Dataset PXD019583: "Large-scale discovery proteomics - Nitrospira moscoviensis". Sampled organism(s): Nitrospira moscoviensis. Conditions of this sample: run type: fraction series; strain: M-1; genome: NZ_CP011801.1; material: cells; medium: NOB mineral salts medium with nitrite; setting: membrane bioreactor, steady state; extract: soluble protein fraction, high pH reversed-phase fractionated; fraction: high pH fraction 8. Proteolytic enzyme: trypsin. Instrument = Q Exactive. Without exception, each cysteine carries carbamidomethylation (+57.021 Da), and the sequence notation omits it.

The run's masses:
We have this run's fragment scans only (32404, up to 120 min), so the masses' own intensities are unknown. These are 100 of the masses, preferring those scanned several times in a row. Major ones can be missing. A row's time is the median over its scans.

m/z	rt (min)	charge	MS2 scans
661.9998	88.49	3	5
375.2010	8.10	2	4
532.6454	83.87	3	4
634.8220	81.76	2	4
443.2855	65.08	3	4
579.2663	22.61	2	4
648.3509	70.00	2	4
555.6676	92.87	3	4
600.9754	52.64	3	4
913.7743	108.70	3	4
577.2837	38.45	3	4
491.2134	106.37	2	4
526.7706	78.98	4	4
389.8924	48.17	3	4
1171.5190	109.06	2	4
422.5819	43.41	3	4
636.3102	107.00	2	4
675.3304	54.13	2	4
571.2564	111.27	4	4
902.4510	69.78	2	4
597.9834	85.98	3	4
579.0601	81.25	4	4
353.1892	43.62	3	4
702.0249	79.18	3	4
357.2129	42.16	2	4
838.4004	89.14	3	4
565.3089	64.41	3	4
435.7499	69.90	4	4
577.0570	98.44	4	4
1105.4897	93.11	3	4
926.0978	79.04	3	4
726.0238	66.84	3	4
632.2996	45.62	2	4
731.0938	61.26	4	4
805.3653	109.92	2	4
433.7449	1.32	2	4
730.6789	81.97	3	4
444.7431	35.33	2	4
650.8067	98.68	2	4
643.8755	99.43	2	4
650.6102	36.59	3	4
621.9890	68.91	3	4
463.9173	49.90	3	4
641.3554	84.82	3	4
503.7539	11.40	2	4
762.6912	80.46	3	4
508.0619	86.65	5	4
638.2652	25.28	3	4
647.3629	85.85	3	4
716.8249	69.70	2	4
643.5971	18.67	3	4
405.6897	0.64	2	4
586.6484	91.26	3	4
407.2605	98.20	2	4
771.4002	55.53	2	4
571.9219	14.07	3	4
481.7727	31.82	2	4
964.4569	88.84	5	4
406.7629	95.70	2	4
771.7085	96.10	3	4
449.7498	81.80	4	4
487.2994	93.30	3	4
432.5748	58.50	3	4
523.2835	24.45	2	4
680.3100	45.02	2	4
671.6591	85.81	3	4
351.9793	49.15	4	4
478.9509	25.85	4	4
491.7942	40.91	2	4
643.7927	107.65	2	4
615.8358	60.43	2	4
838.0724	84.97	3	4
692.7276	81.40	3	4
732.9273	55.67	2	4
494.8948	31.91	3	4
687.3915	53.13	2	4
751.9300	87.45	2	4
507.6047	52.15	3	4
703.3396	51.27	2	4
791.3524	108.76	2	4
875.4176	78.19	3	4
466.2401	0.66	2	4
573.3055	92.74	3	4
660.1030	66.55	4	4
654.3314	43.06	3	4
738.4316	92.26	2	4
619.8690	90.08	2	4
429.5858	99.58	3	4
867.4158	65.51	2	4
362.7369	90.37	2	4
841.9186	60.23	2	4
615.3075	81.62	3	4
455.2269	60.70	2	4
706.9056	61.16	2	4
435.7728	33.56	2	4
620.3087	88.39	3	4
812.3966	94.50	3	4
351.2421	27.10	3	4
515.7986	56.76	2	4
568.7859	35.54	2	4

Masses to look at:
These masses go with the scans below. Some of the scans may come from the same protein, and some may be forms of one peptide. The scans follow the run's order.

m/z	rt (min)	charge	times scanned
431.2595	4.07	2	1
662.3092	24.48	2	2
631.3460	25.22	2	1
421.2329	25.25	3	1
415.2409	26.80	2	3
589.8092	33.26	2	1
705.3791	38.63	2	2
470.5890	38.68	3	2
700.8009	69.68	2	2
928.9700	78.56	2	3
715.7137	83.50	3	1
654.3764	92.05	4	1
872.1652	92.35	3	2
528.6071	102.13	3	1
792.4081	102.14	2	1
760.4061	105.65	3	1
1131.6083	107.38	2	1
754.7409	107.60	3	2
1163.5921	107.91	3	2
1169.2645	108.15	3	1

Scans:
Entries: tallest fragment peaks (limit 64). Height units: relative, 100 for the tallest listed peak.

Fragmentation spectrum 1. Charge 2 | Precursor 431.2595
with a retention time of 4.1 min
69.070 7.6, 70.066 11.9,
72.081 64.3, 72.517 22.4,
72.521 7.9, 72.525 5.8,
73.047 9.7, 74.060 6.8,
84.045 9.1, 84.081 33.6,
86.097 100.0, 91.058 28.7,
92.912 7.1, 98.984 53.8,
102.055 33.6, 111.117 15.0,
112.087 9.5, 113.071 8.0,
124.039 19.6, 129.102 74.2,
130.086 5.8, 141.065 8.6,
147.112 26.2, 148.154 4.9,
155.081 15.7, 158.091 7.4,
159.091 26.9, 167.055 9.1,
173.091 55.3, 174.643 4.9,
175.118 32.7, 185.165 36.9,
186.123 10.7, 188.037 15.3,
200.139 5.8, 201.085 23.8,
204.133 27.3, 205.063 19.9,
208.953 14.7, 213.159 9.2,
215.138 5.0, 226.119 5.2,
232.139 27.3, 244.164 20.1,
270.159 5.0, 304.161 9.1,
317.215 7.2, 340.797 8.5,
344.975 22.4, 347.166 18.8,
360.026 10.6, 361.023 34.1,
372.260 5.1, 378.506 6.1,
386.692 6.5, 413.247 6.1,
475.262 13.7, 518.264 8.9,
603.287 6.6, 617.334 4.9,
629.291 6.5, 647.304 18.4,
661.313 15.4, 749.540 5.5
Proposed sequence: TISRSLGK
Confidence: 0.95
Assignments:
74.06 a1
84.08 immonium K-NH3
86.10 immonium L/I
112.09 immonium R-NH3
129.10 y1-H2O
130.09 y1-NH3
147.11 y1
186.12 y2-H2O
204.13 y2
215.14 b2
317.22 y3

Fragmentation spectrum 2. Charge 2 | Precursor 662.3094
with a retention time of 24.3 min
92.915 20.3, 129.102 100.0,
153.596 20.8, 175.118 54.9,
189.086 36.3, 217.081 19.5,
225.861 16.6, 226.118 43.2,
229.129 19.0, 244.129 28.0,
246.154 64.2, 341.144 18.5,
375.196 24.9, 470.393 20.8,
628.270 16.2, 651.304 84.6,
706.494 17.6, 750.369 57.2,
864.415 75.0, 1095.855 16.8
Proposed sequence: SEDKNVFEEAR
Confidence: 0.99
Protein: fructose-bisphosphate aldolase (fbaB, A0A0K2GFX6)
Assignments:
175.12 y1
189.09 a2
217.08 b2
229.13 y2-NH3
244.13 int. DK
246.15 y2
375.20 y3
651.30 y5
750.37 y6
864.42 y7

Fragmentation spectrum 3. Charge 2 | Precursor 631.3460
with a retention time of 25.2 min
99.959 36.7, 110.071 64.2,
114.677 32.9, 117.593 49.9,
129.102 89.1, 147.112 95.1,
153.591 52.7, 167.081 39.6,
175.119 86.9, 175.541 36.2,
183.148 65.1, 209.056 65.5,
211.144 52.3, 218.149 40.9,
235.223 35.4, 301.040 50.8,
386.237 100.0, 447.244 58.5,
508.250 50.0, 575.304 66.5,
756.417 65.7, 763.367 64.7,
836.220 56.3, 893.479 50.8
Proposed sequence: LPSAHLEQPAAK
Confidence: 0.99
Protein: fructose-bisphosphate aldolase (fbaB, A0A0K2GFX6)
Assignments:
110.07 immonium H
129.10 y1-H2O
147.11 y1
183.15 a2
211.14 b2
218.15 y2
386.24 y4
447.24 y8++
508.25 int. HLEQ
756.42 y7
893.48 y8

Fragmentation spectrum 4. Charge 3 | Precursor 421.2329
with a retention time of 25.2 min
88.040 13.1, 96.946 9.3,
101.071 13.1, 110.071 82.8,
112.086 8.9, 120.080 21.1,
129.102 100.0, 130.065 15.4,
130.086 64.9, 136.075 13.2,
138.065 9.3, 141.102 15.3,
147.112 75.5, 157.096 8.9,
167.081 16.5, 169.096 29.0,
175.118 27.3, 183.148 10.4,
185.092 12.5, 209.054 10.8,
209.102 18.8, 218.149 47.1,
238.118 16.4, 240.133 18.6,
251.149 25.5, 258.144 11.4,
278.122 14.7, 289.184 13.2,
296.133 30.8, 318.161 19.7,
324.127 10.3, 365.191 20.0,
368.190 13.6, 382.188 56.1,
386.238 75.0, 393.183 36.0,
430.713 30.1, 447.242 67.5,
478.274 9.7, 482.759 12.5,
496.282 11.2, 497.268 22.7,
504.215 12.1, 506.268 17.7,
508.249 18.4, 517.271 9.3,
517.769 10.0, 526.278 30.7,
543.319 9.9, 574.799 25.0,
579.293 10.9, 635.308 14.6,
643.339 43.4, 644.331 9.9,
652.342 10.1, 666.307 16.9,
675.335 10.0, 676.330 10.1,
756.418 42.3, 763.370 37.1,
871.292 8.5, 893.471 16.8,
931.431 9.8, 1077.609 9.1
Same neutral mass as scan 3, in a different charge state and at about the same time. Recurring here: that scan's y1, y2, y4, y7, y8 and y8++.
Proposed sequence: LPSAHLEQPAAK
Confidence: 0.99
Protein: fructose-bisphosphate aldolase (fbaB, A0A0K2GFX6)
Assignments:
101.07 immonium Q
110.07 immonium H
129.10 y1-H2O
130.09 y1-NH3
141.10 int. PA-CO
147.11 y1
157.10 int. PS-CO
167.08 int. PS-H2O
169.10 int. PA
183.15 a2
185.09 int. PS
209.10 int. AH
218.15 y2
240.13 int. PAA
251.15 int. HL
278.12 int. SAH-H2O
289.18 y3
296.13 int. SAH
368.19 int. QPAA
386.24 y4
393.18 int. PSAH
447.24 y8++
478.27 a5
482.76 y9++
497.27 y5-NH3
506.27 b5
508.25 int. HLEQ
517.27 y10-H2O++
517.77 y10-NH3++
526.28 y10++
574.80 y11++
635.31 int. PSAHLE
643.34 y6
756.42 y7
893.47 y8

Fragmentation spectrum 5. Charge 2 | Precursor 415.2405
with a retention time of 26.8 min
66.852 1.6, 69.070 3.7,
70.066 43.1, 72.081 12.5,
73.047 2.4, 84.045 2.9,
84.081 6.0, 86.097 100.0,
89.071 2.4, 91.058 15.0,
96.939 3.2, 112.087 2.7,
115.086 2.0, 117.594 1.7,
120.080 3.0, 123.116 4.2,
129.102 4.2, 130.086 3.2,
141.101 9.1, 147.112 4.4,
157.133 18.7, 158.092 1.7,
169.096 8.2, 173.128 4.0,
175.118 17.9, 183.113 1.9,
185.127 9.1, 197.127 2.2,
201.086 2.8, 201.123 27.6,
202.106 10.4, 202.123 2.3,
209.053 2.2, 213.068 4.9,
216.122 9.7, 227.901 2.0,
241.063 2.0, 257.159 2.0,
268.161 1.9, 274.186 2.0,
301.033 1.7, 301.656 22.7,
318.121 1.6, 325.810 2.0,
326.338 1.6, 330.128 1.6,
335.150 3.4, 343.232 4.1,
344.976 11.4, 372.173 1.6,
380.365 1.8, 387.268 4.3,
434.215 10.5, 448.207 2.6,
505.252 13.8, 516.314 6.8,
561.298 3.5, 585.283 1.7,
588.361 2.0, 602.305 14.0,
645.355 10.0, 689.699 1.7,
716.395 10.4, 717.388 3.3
Proposed sequence: IAEELVR
Confidence: 0.99
Protein: Nicotinate-nucleotide--dimethylbenzimidazole phosphoribosyltransferase (cobT, A0A0K2GBR3)
Assignments:
72.08 immonium V
84.05 immonium E-H2O
86.10 immonium L/I
112.09 immonium R-NH3
157.13 a2
158.09 y1-NH3
175.12 y1
185.13 b2
257.16 y2-NH3
274.19 y2
330.13 int. AEE
372.17 int. EEL
387.27 y3
516.31 y4
645.36 y5
716.40 y6

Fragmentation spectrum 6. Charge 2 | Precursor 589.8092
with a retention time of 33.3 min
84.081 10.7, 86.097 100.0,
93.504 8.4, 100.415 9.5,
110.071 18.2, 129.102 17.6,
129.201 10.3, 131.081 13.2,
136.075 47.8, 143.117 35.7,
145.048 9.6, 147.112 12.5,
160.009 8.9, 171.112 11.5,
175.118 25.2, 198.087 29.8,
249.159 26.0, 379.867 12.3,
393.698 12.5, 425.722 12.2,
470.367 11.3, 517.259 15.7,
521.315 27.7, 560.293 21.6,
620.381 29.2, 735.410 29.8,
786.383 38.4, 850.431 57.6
Proposed sequence: GTGIDDVAFKR
Confidence: 0.99
Protein: Nicotinate-nucleotide--dimethylbenzimidazole phosphoribosyltransferase (cobT, A0A0K2GBR3)
Assignments:
84.08 immonium K-NH3
86.10 immonium L/I
131.08 a2
143.12 int. GI-CO
171.11 int. GI
175.12 y1
198.09 b3-H2O
425.72 y7++
521.32 y4
620.38 y5
735.41 y6
850.43 y7

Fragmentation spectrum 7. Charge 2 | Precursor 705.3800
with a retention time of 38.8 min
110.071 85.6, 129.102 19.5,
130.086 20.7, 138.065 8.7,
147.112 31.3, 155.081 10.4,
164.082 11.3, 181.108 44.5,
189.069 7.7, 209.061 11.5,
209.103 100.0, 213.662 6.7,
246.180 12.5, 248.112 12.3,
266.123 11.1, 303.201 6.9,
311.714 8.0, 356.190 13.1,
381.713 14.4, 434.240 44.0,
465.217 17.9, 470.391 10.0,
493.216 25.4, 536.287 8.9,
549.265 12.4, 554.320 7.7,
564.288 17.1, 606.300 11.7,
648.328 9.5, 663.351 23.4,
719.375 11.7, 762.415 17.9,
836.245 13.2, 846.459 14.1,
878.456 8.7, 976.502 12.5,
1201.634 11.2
Proposed sequence: HAGAQVVVVDMGVK
Confidence: 0.99
Protein: Nicotinate-nucleotide--dimethylbenzimidazole phosphoribosyltransferase (cobT, A0A0K2GBR3)
Assignments:
110.07 immonium H
129.10 y1-H2O
130.09 y1-NH3
147.11 y1
181.11 a2
189.07 int. MG
209.10 b2
246.18 y2
248.11 b3-H2O
266.12 b3
303.20 y3
356.19 int. GAQV
381.71 b8++
434.24 y4
465.22 b5
536.29 a6
549.27 y5
564.29 b6
648.33 y6
663.35 b7
762.42 b8
846.46 y8
976.50 b10
1201.63 y12

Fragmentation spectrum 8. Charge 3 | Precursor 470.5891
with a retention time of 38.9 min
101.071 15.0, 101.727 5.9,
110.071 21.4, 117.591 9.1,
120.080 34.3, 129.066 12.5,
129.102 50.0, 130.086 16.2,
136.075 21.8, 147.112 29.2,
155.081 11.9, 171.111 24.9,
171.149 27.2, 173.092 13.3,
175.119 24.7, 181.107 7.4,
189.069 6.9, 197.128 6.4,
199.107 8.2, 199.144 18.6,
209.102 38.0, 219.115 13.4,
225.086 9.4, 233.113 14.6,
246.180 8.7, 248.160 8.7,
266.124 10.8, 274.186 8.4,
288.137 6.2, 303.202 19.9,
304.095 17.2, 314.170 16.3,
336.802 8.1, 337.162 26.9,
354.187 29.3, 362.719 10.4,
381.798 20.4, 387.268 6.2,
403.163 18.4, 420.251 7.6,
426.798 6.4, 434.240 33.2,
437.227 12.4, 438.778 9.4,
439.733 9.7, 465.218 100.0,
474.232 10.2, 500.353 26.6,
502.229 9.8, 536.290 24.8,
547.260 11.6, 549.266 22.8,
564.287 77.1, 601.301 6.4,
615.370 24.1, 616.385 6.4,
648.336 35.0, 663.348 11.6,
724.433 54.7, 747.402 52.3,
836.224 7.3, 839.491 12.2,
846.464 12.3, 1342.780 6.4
Same neutral mass as scan 7, in a different charge state and at about the same time. Recurring here: that scan's b7, y1, y2, y3, y4, y5, y6 and y8.
Proposed sequence: HAGAQVVVVDMGVK
Confidence: 0.99
Protein: Nicotinate-nucleotide--dimethylbenzimidazole phosphoribosyltransferase (cobT, A0A0K2GBR3)
Assignments:
101.07 immonium Q
110.07 immonium H
129.07 int. AG
129.10 y1-H2O
130.09 y1-NH3
147.11 y1
171.15 int. VV-CO
181.11 a2
189.07 int. MG
199.14 int. VV
209.10 b2
233.11 b5++
246.18 y2
266.12 b3
288.14 int. MGV
303.20 y3
304.10 int. DMG
314.17 int. VVD
337.16 b4
403.16 int. VDMG
434.24 y4
437.23 a5
465.22 b5
536.29 a6
547.26 b6-NH3
549.27 y5
564.29 b6
648.34 y6
663.35 b7
747.40 y7
846.46 y8

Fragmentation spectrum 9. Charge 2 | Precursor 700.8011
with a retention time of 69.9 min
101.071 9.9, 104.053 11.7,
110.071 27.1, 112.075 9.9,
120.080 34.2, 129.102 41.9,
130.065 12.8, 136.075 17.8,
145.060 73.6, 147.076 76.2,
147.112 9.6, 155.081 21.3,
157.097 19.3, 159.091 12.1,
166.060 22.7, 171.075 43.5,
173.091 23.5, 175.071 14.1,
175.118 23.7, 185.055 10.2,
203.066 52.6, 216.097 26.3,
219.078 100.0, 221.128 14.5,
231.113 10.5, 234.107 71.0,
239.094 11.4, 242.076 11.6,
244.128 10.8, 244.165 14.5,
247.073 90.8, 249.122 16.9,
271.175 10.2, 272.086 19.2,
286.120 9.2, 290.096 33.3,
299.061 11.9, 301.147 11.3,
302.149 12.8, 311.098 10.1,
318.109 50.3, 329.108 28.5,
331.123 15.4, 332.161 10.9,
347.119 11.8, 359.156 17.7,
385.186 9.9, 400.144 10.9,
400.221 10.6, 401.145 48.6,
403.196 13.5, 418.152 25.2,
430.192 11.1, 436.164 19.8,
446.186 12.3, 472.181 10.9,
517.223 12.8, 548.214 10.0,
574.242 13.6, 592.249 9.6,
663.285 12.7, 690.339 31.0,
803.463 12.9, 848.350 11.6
Proposed sequence: DMATFTAAGVSDSGA
Confidence: 0.99
Protein: Nicotinate-nucleotide--dimethylbenzimidazole phosphoribosyltransferase (cobT, A0A0K2GBR3)
Assignments:
104.05 immonium M
120.08 immonium F
129.10 int. GV-CO
145.06 int. SG
147.08 y2
155.08 int. AT-H2O
157.10 int. GV
173.09 int. AT
175.07 int. SD-CO
185.06 int. SD-H2O
203.07 int. SD
216.10 y3-H2O
219.08 a2
221.13 int. TF-CO
231.11 int. TF-H2O
234.11 y3
244.13 int. TAA
247.07 b2
249.12 int. TF
272.09 int. SDS-H2O
290.10 int. SDS
301.15 int. TAAG
318.11 b3
331.12 y4-H2O
347.12 int. SDSG
359.16 int. GVSD
401.15 b4-H2O
418.15 y5-H2O
436.16 y5
517.22 y6-H2O
548.21 b5-H2O
574.24 y7-H2O
592.25 y7
663.29 y8
848.35 b9-H2O

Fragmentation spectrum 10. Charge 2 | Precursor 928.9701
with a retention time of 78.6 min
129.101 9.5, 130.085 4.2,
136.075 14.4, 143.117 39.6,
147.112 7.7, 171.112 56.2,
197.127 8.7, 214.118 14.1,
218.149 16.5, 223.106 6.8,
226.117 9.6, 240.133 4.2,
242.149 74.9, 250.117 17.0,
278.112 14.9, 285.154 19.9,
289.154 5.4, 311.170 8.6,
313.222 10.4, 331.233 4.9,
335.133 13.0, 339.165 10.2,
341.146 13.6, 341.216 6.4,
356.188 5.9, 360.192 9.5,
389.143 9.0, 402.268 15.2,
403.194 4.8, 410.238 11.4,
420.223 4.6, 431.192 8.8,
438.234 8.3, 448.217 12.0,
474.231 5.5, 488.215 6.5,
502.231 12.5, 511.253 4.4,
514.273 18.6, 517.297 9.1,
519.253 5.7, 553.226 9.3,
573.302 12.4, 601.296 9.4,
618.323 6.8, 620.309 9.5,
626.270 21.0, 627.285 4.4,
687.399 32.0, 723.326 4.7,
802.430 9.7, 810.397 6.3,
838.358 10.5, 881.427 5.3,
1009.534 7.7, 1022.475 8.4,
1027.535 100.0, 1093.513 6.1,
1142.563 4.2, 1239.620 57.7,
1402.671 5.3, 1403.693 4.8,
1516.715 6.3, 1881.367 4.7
Proposed sequence: GIAVNYPDPQDGLDALAK
Confidence: 0.99
Protein: Nicotinate-nucleotide--dimethylbenzimidazole phosphoribosyltransferase (cobT, A0A0K2GBR3)
Assignments:
129.10 y1-H2O
130.09 y1-NH3
136.08 immonium Y
143.12 a2
147.11 y1
171.11 b2
214.12 int. VN
218.15 y2
226.12 int. PQ
242.15 b3
250.12 int. NY-CO
278.11 int. NY
285.15 int. AVN
313.22 y3-H2O
331.23 y3
341.15 int. DPQ
341.22 b4
402.27 y4
438.23 b5-NH3
448.22 int. AVNY
474.23 int. VNYP
514.27 y10++
517.30 y5
553.23 int. PDPQD
601.30 b6-NH3
618.32 b6
620.31 y12++
626.27 int. PQDGLD
687.40 y7
802.43 y8
1009.53 y10-H2O
1027.54 y10
1142.56 y11
1239.62 y12
1402.67 y13
1516.72 y14

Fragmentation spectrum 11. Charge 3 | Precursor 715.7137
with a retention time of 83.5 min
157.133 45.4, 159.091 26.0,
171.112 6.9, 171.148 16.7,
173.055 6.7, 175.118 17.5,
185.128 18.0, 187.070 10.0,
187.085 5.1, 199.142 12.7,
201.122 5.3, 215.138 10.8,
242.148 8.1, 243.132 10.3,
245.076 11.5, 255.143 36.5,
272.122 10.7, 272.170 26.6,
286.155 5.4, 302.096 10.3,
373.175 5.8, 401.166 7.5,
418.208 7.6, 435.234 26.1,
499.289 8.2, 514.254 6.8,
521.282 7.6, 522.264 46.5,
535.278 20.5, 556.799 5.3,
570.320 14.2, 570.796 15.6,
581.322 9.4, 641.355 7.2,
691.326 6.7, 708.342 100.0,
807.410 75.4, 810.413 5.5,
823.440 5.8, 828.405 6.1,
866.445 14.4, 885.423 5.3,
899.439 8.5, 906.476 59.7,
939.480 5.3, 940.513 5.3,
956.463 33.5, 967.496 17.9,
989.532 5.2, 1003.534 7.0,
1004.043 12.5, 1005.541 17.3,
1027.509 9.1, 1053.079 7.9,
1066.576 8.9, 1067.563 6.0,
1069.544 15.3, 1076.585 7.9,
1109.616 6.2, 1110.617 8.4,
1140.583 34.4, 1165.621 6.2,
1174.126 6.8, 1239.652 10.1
Proposed sequence: AIGEEAKEAGLAVVVWSYPR
Confidence: 0.99
Protein: fructose-bisphosphate aldolase (fbaB, A0A0K2GFX6)
Assignments:
157.13 a2
159.09 immonium W
171.11 int. IG
171.15 int. VV-CO
175.12 y1
185.13 b2
187.07 int. GE
199.14 int. VV
242.15 b3
255.14 y2-NH3
272.17 y2
286.16 int. VW
418.21 y3-NH3
435.23 y3
522.26 y4
535.28 b11++
570.80 b12++
708.34 y5
807.41 y6
828.41 b8
899.44 b9
906.48 y7
956.46 b10
1005.54 y8
1069.54 b11
1076.59 y9
1140.58 b12
1239.65 b13
Likely interfering peptide: VGDEIEIVGLRPTQSTVVTGVEMFRK (4+), giving b3 272.12, b4 401.17, y4 581.32, y7 866.45, y8 967.50

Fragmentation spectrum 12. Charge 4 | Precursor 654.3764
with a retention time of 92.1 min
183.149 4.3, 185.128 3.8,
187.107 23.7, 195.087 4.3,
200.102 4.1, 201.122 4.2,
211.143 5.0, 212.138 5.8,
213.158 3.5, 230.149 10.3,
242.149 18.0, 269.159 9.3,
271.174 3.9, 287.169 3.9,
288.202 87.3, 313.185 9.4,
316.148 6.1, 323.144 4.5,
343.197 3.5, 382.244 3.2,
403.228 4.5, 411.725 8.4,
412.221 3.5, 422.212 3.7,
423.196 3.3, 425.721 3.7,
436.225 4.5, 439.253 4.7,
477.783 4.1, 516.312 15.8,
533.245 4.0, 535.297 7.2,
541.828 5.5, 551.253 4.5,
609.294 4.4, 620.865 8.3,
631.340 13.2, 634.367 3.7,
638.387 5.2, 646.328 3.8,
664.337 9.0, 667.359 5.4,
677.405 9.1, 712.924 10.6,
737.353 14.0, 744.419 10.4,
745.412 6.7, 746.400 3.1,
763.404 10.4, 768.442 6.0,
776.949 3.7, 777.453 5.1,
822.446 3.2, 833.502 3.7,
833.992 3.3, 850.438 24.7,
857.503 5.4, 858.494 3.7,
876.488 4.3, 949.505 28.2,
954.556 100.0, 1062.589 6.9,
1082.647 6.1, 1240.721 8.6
Proposed sequence: SVEVGHQLVLQALGTKPLLDLDLR
Confidence: 0.99
Protein: Nicotinate-nucleotide--dimethylbenzimidazole phosphoribosyltransferase (cobT, A0A0K2GBR3)
Assignments:
183.15 int. PL-CO
185.13 int. AL
187.11 b2
195.09 int. GH
200.10 int. QA
211.14 int. PL
212.14 int. TK-H2O
213.16 int. LV
230.15 int. TK
242.15 int. QL
269.16 int. GTK-H2O
271.17 y2-NH3
287.17 int. GTK
288.20 y2
313.19 int. LQA
316.15 b3
323.14 int. GHQ
343.20 int. ALGT
403.23 y3
422.21 int. VGHQ
423.20 int. EVGH
425.72 b8++
436.23 int. GHQL
439.25 int. PLLD
477.78 y8++
516.31 y4
541.83 y9++
609.29 b6
620.87 y11++
631.34 y5
667.36 int. PLLDLD
677.41 y12++
712.92 y13++
737.35 b7
744.42 y6
768.44 y14-NH3++
776.95 y14++
777.45 y14++ M+1
822.45 a8
850.44 b8
857.50 y7
949.51 b9
954.56 y8
1062.59 b10
1082.65 y9
1240.72 y11

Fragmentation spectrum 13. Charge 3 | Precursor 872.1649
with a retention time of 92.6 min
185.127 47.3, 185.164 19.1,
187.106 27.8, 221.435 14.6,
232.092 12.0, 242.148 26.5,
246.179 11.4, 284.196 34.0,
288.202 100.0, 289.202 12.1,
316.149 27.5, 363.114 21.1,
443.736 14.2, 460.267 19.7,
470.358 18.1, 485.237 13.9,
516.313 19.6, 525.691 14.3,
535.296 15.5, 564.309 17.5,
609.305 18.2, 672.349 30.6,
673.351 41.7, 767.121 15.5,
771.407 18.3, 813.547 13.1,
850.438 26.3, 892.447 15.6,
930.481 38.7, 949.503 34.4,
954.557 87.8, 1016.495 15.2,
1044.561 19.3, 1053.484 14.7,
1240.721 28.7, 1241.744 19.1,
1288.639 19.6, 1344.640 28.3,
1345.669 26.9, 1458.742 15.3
Same neutral mass as scan 12, at another charge. The peaks in common include scan 12's b2, b3, b8, b9, y2, y4, y8 and y11.
Proposed sequence: SVEVGHQLVLQALGTKPLLDLDLR
Confidence: 0.90
Protein: Nicotinate-nucleotide--dimethylbenzimidazole phosphoribosyltransferase (cobT, A0A0K2GBR3)
Assignments:
187.11 b2
242.15 int. ALG
288.20 y2
316.15 b3
516.31 y4
767.12 y21+++
850.44 b8
949.50 b9
954.56 y8
1240.72 y11

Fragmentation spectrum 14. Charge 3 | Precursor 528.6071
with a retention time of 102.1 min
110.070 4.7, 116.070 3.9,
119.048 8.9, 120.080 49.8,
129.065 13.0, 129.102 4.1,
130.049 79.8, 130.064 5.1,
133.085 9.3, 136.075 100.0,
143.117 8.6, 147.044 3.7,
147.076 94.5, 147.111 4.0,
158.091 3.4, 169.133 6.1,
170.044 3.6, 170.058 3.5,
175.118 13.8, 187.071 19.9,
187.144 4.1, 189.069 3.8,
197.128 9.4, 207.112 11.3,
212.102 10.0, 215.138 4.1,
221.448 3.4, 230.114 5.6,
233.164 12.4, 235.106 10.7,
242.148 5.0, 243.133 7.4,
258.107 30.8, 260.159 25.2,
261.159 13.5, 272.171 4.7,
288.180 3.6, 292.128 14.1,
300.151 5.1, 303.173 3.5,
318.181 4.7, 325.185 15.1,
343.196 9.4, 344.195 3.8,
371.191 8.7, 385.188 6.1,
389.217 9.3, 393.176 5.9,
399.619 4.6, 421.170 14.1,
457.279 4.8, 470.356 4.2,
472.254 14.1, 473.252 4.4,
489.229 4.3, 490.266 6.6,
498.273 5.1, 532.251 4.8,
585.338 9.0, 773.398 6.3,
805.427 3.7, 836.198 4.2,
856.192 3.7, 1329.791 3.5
Proposed sequence: FLQTIMGIYAGEIQ
Confidence: 0.90
Protein: fructose-bisphosphate aldolase (fbaB, A0A0K2GFX6)
Assignments:
120.08 immonium F
129.07 y1-H2O
130.05 y1-NH3
136.08 immonium Y
147.08 y1
187.07 int. GE
187.14 int. TI-CO
189.07 int. MG
197.13 int. TI-H2O
207.11 int. YA-CO
212.10 int. QT-H2O
215.14 int. TI
230.11 int. QT
233.16 a2
235.11 int. YA
242.15 y2-H2O
243.13 y2-NH3
258.11 int. AGE
260.16 y2
261.16 b2
292.13 int. YAG
325.19 int. LQT-H2O
343.20 int. LQT
371.19 y3-H2O
389.22 b3
421.17 int. YAGE
472.25 b4-H2O
490.27 b4
585.34 b5-H2O
773.40 b7-H2O

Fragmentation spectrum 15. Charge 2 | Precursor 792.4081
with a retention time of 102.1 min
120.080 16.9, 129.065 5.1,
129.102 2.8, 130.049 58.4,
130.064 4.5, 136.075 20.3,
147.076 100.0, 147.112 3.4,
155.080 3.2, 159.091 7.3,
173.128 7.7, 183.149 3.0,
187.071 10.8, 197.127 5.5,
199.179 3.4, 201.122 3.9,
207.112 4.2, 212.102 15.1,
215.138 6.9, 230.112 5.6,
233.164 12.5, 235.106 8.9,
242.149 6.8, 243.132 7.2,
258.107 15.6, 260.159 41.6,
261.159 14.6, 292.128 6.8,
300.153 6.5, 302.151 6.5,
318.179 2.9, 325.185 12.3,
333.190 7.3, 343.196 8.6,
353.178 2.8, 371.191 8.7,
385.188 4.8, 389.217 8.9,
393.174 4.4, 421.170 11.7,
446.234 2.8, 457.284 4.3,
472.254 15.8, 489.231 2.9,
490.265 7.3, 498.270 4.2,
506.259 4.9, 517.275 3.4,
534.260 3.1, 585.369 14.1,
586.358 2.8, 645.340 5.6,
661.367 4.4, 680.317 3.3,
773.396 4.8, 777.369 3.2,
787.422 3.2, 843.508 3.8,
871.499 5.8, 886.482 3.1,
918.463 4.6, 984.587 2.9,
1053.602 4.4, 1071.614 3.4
Same neutral mass as scan 14, in a different charge state and at about the same time. The peaks in common include scan 14's b2, b3, b4, y1 and y2.
Proposed sequence: FLQTIMGIYAGEIQ
Confidence: 0.90
Protein: fructose-bisphosphate aldolase (fbaB, A0A0K2GFX6)
Assignments:
120.08 immonium F
129.07 y1-H2O
130.05 y1-NH3
136.08 immonium Y
147.08 y1
187.07 int. GE
197.13 int. TI-H2O
207.11 int. YA-CO
212.10 int. QT-H2O
215.14 int. TI
230.11 int. QT
233.16 a2
235.11 int. YA
242.15 y2-H2O
243.13 y2-NH3
258.11 int. AGE
260.16 y2
261.16 b2
292.13 int. YAG
300.15 int. GEI
302.15 int. IMG
325.19 int. LQT-H2O
343.20 int. LQT
371.19 y3-H2O
389.22 b3
421.17 int. YAGE
472.25 b4-H2O
490.27 b4
680.32 y6
773.40 b7-H2O
886.48 b8-H2O

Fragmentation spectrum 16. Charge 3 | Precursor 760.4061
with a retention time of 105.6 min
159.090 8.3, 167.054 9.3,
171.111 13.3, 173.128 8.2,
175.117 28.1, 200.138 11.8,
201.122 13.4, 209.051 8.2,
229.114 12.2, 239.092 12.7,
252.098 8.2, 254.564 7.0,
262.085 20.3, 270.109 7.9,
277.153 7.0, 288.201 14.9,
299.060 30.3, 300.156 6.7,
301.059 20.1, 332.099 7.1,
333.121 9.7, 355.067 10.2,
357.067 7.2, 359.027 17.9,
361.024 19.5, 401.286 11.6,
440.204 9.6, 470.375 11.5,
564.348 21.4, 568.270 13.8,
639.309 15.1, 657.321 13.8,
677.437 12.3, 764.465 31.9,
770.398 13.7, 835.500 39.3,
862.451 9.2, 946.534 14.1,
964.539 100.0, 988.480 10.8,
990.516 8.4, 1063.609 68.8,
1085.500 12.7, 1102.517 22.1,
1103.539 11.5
Proposed sequence: LGEGTGAALAM(ox)NLVEASLYILR as its M+1 isotope
Confidence: 0.99
Protein: Nicotinate-nucleotide--dimethylbenzimidazole phosphoribosyltransferase (cobT, A0A0K2GBR3)
Assignments:
171.11 b2
173.13 int. SL-CO
175.12 y1
201.12 int. SL
262.09 int. M(ox)N
277.15 int. LY
288.20 y2
300.16 b3
333.12 int. AM(ox)N
401.29 y3
564.35 y4
568.27 b7-H2O
639.31 b8-H2O
657.32 b8
677.44 y5
764.47 y6
770.40 b9
835.50 y7
946.53 y8-H2O
964.54 y8
988.48 b11
1063.61 y9
1085.50 b12-NH3
1102.52 b12

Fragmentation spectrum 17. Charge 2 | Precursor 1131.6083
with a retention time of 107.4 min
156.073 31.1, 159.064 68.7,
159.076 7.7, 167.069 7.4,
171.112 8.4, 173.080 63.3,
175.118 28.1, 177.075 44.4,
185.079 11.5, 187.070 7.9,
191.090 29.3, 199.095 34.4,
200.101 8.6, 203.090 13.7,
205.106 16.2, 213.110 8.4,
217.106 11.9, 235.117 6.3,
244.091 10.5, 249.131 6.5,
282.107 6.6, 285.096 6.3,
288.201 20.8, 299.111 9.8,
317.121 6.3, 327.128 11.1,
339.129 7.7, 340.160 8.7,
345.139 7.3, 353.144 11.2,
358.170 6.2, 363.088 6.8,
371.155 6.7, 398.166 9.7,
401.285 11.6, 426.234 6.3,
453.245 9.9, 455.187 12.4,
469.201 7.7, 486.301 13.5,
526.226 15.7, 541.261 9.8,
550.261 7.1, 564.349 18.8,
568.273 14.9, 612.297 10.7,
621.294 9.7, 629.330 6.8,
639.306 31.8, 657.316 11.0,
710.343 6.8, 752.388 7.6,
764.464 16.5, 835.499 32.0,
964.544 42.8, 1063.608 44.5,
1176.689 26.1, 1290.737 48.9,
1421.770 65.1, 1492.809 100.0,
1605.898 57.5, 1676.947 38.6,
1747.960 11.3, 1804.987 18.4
Proposed sequence: LGEGTGAALAMNLVEASLYILR
Confidence: 0.99
Protein: Nicotinate-nucleotide--dimethylbenzimidazole phosphoribosyltransferase (cobT, A0A0K2GBR3)
Assignments:
159.08 int. GT
171.11 b2
175.12 y1
187.07 int. GE
200.10 int. GAA
244.09 int. GEG
288.20 y2
345.14 int. GEGT
401.29 y3
564.35 y4
568.27 b7-H2O
639.31 b8-H2O
657.32 b8
752.39 b9-H2O
764.46 y6
835.50 y7
964.54 y8
1063.61 y9
1176.69 y10
1290.74 y11
1421.77 y12
1492.81 y13
1605.90 y14
1676.95 y15
1747.96 y16
1804.99 y17

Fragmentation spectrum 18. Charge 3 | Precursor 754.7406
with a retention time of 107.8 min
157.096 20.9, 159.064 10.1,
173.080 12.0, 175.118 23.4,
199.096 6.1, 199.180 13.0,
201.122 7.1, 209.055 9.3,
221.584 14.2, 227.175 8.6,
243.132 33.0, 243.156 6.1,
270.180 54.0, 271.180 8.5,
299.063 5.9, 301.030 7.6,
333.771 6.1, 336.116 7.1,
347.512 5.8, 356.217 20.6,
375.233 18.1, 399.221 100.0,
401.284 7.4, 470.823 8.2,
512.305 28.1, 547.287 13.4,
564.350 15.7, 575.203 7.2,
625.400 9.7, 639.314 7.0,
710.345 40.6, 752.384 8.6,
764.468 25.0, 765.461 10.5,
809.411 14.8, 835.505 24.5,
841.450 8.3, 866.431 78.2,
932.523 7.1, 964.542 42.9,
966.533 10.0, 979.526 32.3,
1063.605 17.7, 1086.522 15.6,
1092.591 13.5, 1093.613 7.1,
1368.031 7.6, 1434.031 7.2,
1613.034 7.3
Same neutral mass as scan 17, in a different charge state and at about the same time. Recurring here: that scan's y1, y3, y4, y6, y7, y8 and y9.
Proposed sequence: LGEGTGAALAMNLVEASLYILR
Confidence: 0.90
Protein: Nicotinate-nucleotide--dimethylbenzimidazole phosphoribosyltransferase (cobT, A0A0K2GBR3)
Assignments:
175.12 y1
271.18 y2-NH3
401.28 y3
564.35 y4
639.31 b8-H2O
752.38 b9-H2O
764.47 y6
835.51 y7
841.45 b10
964.54 y8
1063.61 y9
1086.52 b12

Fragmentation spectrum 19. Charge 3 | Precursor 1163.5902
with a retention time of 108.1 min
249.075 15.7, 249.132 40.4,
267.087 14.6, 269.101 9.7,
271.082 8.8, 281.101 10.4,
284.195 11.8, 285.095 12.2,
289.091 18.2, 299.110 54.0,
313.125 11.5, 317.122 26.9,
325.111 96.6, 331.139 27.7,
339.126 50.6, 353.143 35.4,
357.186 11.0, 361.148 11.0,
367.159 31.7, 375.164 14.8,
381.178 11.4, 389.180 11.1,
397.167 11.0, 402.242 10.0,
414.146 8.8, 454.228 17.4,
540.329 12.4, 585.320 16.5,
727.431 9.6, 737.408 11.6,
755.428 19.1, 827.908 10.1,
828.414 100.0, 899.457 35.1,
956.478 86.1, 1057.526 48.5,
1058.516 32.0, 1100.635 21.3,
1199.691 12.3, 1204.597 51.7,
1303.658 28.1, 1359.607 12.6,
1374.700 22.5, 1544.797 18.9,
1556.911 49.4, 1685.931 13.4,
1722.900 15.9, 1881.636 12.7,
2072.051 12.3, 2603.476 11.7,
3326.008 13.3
Proposed sequence: DGVSLLGIGDMGIGNTTAASALVAVFTGAPAEEVAGR as its M+1 isotope
Confidence: 0.80
Runners-up: DGVSLLGIGDMGIGN(deam)TTAASALVAVFTGAPAEEVAGR (0.10)
Protein: Nicotinate-nucleotide--dimethylbenzimidazole phosphoribosyltransferase (cobT, A0A0K2GBR3)
Assignments for the leading candidate:
284.20 int. LLG
357.19 y7-H2O++
402.24 y4
454.23 b5-H2O
585.32 b6
727.43 a8
755.43 b8
828.41 y8
899.46 y9
956.48 y10
1057.53 y11
1058.52 b11
1204.60 y12
1303.66 y13
1374.70 y14
2072.05 y22-NH3

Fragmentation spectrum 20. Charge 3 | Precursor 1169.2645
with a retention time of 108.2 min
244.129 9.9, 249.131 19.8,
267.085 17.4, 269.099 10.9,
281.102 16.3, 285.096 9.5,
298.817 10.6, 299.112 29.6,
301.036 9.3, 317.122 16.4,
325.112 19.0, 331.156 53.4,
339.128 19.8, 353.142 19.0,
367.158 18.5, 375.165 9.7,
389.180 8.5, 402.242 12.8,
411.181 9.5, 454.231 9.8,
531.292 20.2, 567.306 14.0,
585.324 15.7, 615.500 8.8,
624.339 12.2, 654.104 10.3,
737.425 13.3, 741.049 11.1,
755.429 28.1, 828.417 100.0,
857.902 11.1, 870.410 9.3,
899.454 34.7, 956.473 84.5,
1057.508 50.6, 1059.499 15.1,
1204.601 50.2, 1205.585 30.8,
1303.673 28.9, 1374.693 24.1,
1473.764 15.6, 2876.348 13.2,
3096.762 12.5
Proposed sequence: DGVSLLGIGDM(ox)GIGNTTAASALVAVFTGAPAEEVAGR as its M+2 isotope
Confidence: 0.85
Protein: Nicotinate-nucleotide--dimethylbenzimidazole phosphoribosyltransferase (cobT, A0A0K2GBR3)
Assignments:
244.13 a3
402.24 y4
454.23 b5-H2O
531.29 y5
567.31 b6-H2O
585.32 b6
624.34 b7-H2O
737.43 b8-H2O
755.43 b8
828.42 y8
899.45 y9
956.47 y10
1057.51 y11
1204.60 y12
1303.67 y13
1374.69 y14
1473.76 y15

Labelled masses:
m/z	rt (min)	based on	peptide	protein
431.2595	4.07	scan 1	TISRSLGK	-
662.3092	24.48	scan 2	SEDKNVFEEAR	fbaB
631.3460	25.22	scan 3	LPSAHLEQPAAK	fbaB
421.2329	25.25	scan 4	LPSAHLEQPAAK	fbaB
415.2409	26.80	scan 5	IAEELVR	cobT
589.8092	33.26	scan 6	GTGIDDVAFKR	cobT
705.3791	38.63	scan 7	HAGAQVVVVDMGVK	cobT
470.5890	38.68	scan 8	HAGAQVVVVDMGVK	cobT
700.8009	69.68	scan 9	DMATFTAAGVSDSGA	cobT
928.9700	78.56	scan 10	GIAVNYPDPQDGLDALAK	cobT
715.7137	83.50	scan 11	AIGEEAKEAGLAVVVWSYPR	fbaB
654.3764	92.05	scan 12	SVEVGHQLVLQALGTKPLLDLDLR	cobT
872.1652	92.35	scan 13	SVEVGHQLVLQALGTKPLLDLDLR	cobT
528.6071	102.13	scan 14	FLQTIMGIYAGEIQ	fbaB
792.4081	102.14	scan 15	FLQTIMGIYAGEIQ	fbaB
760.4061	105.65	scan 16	LGEGTGAALAM(ox)NLVEASLYILR as its M+1 isotope	cobT
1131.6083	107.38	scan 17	LGEGTGAALAMNLVEASLYILR	cobT
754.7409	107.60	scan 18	LGEGTGAALAMNLVEASLYILR	cobT
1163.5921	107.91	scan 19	DGVSLLGIGDMGIGNTTAASALVAVFTGAPAEEVAGR as its M+1 isotope (uncertain)	cobT
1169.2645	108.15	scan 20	DGVSLLGIGDM(ox)GIGNTTAASALVAVFTGAPAEEVAGR as its M+2 isotope	cobT

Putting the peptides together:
- Scans 2, 3, 4, 11, 14 and 15: 4 peptides of fructose-bisphosphate aldolase (fbaB, A0A0K2GFX6). These scans cover residues 154-173, 207-218, 257-267 and 294-307 of its 307 residues.
- Scans 5, 6, 7, 8, 9, 10, 12, 13, 16, 17, 18, 19 and 20: 8 peptides of Nicotinate-nucleotide--dimethylbenzimidazole phosphoribosyltransferase (cobT, A0A0K2GBR3). These scans cover residues 104-117, 159-213, 221-238 and 292-352 of its 352 residues.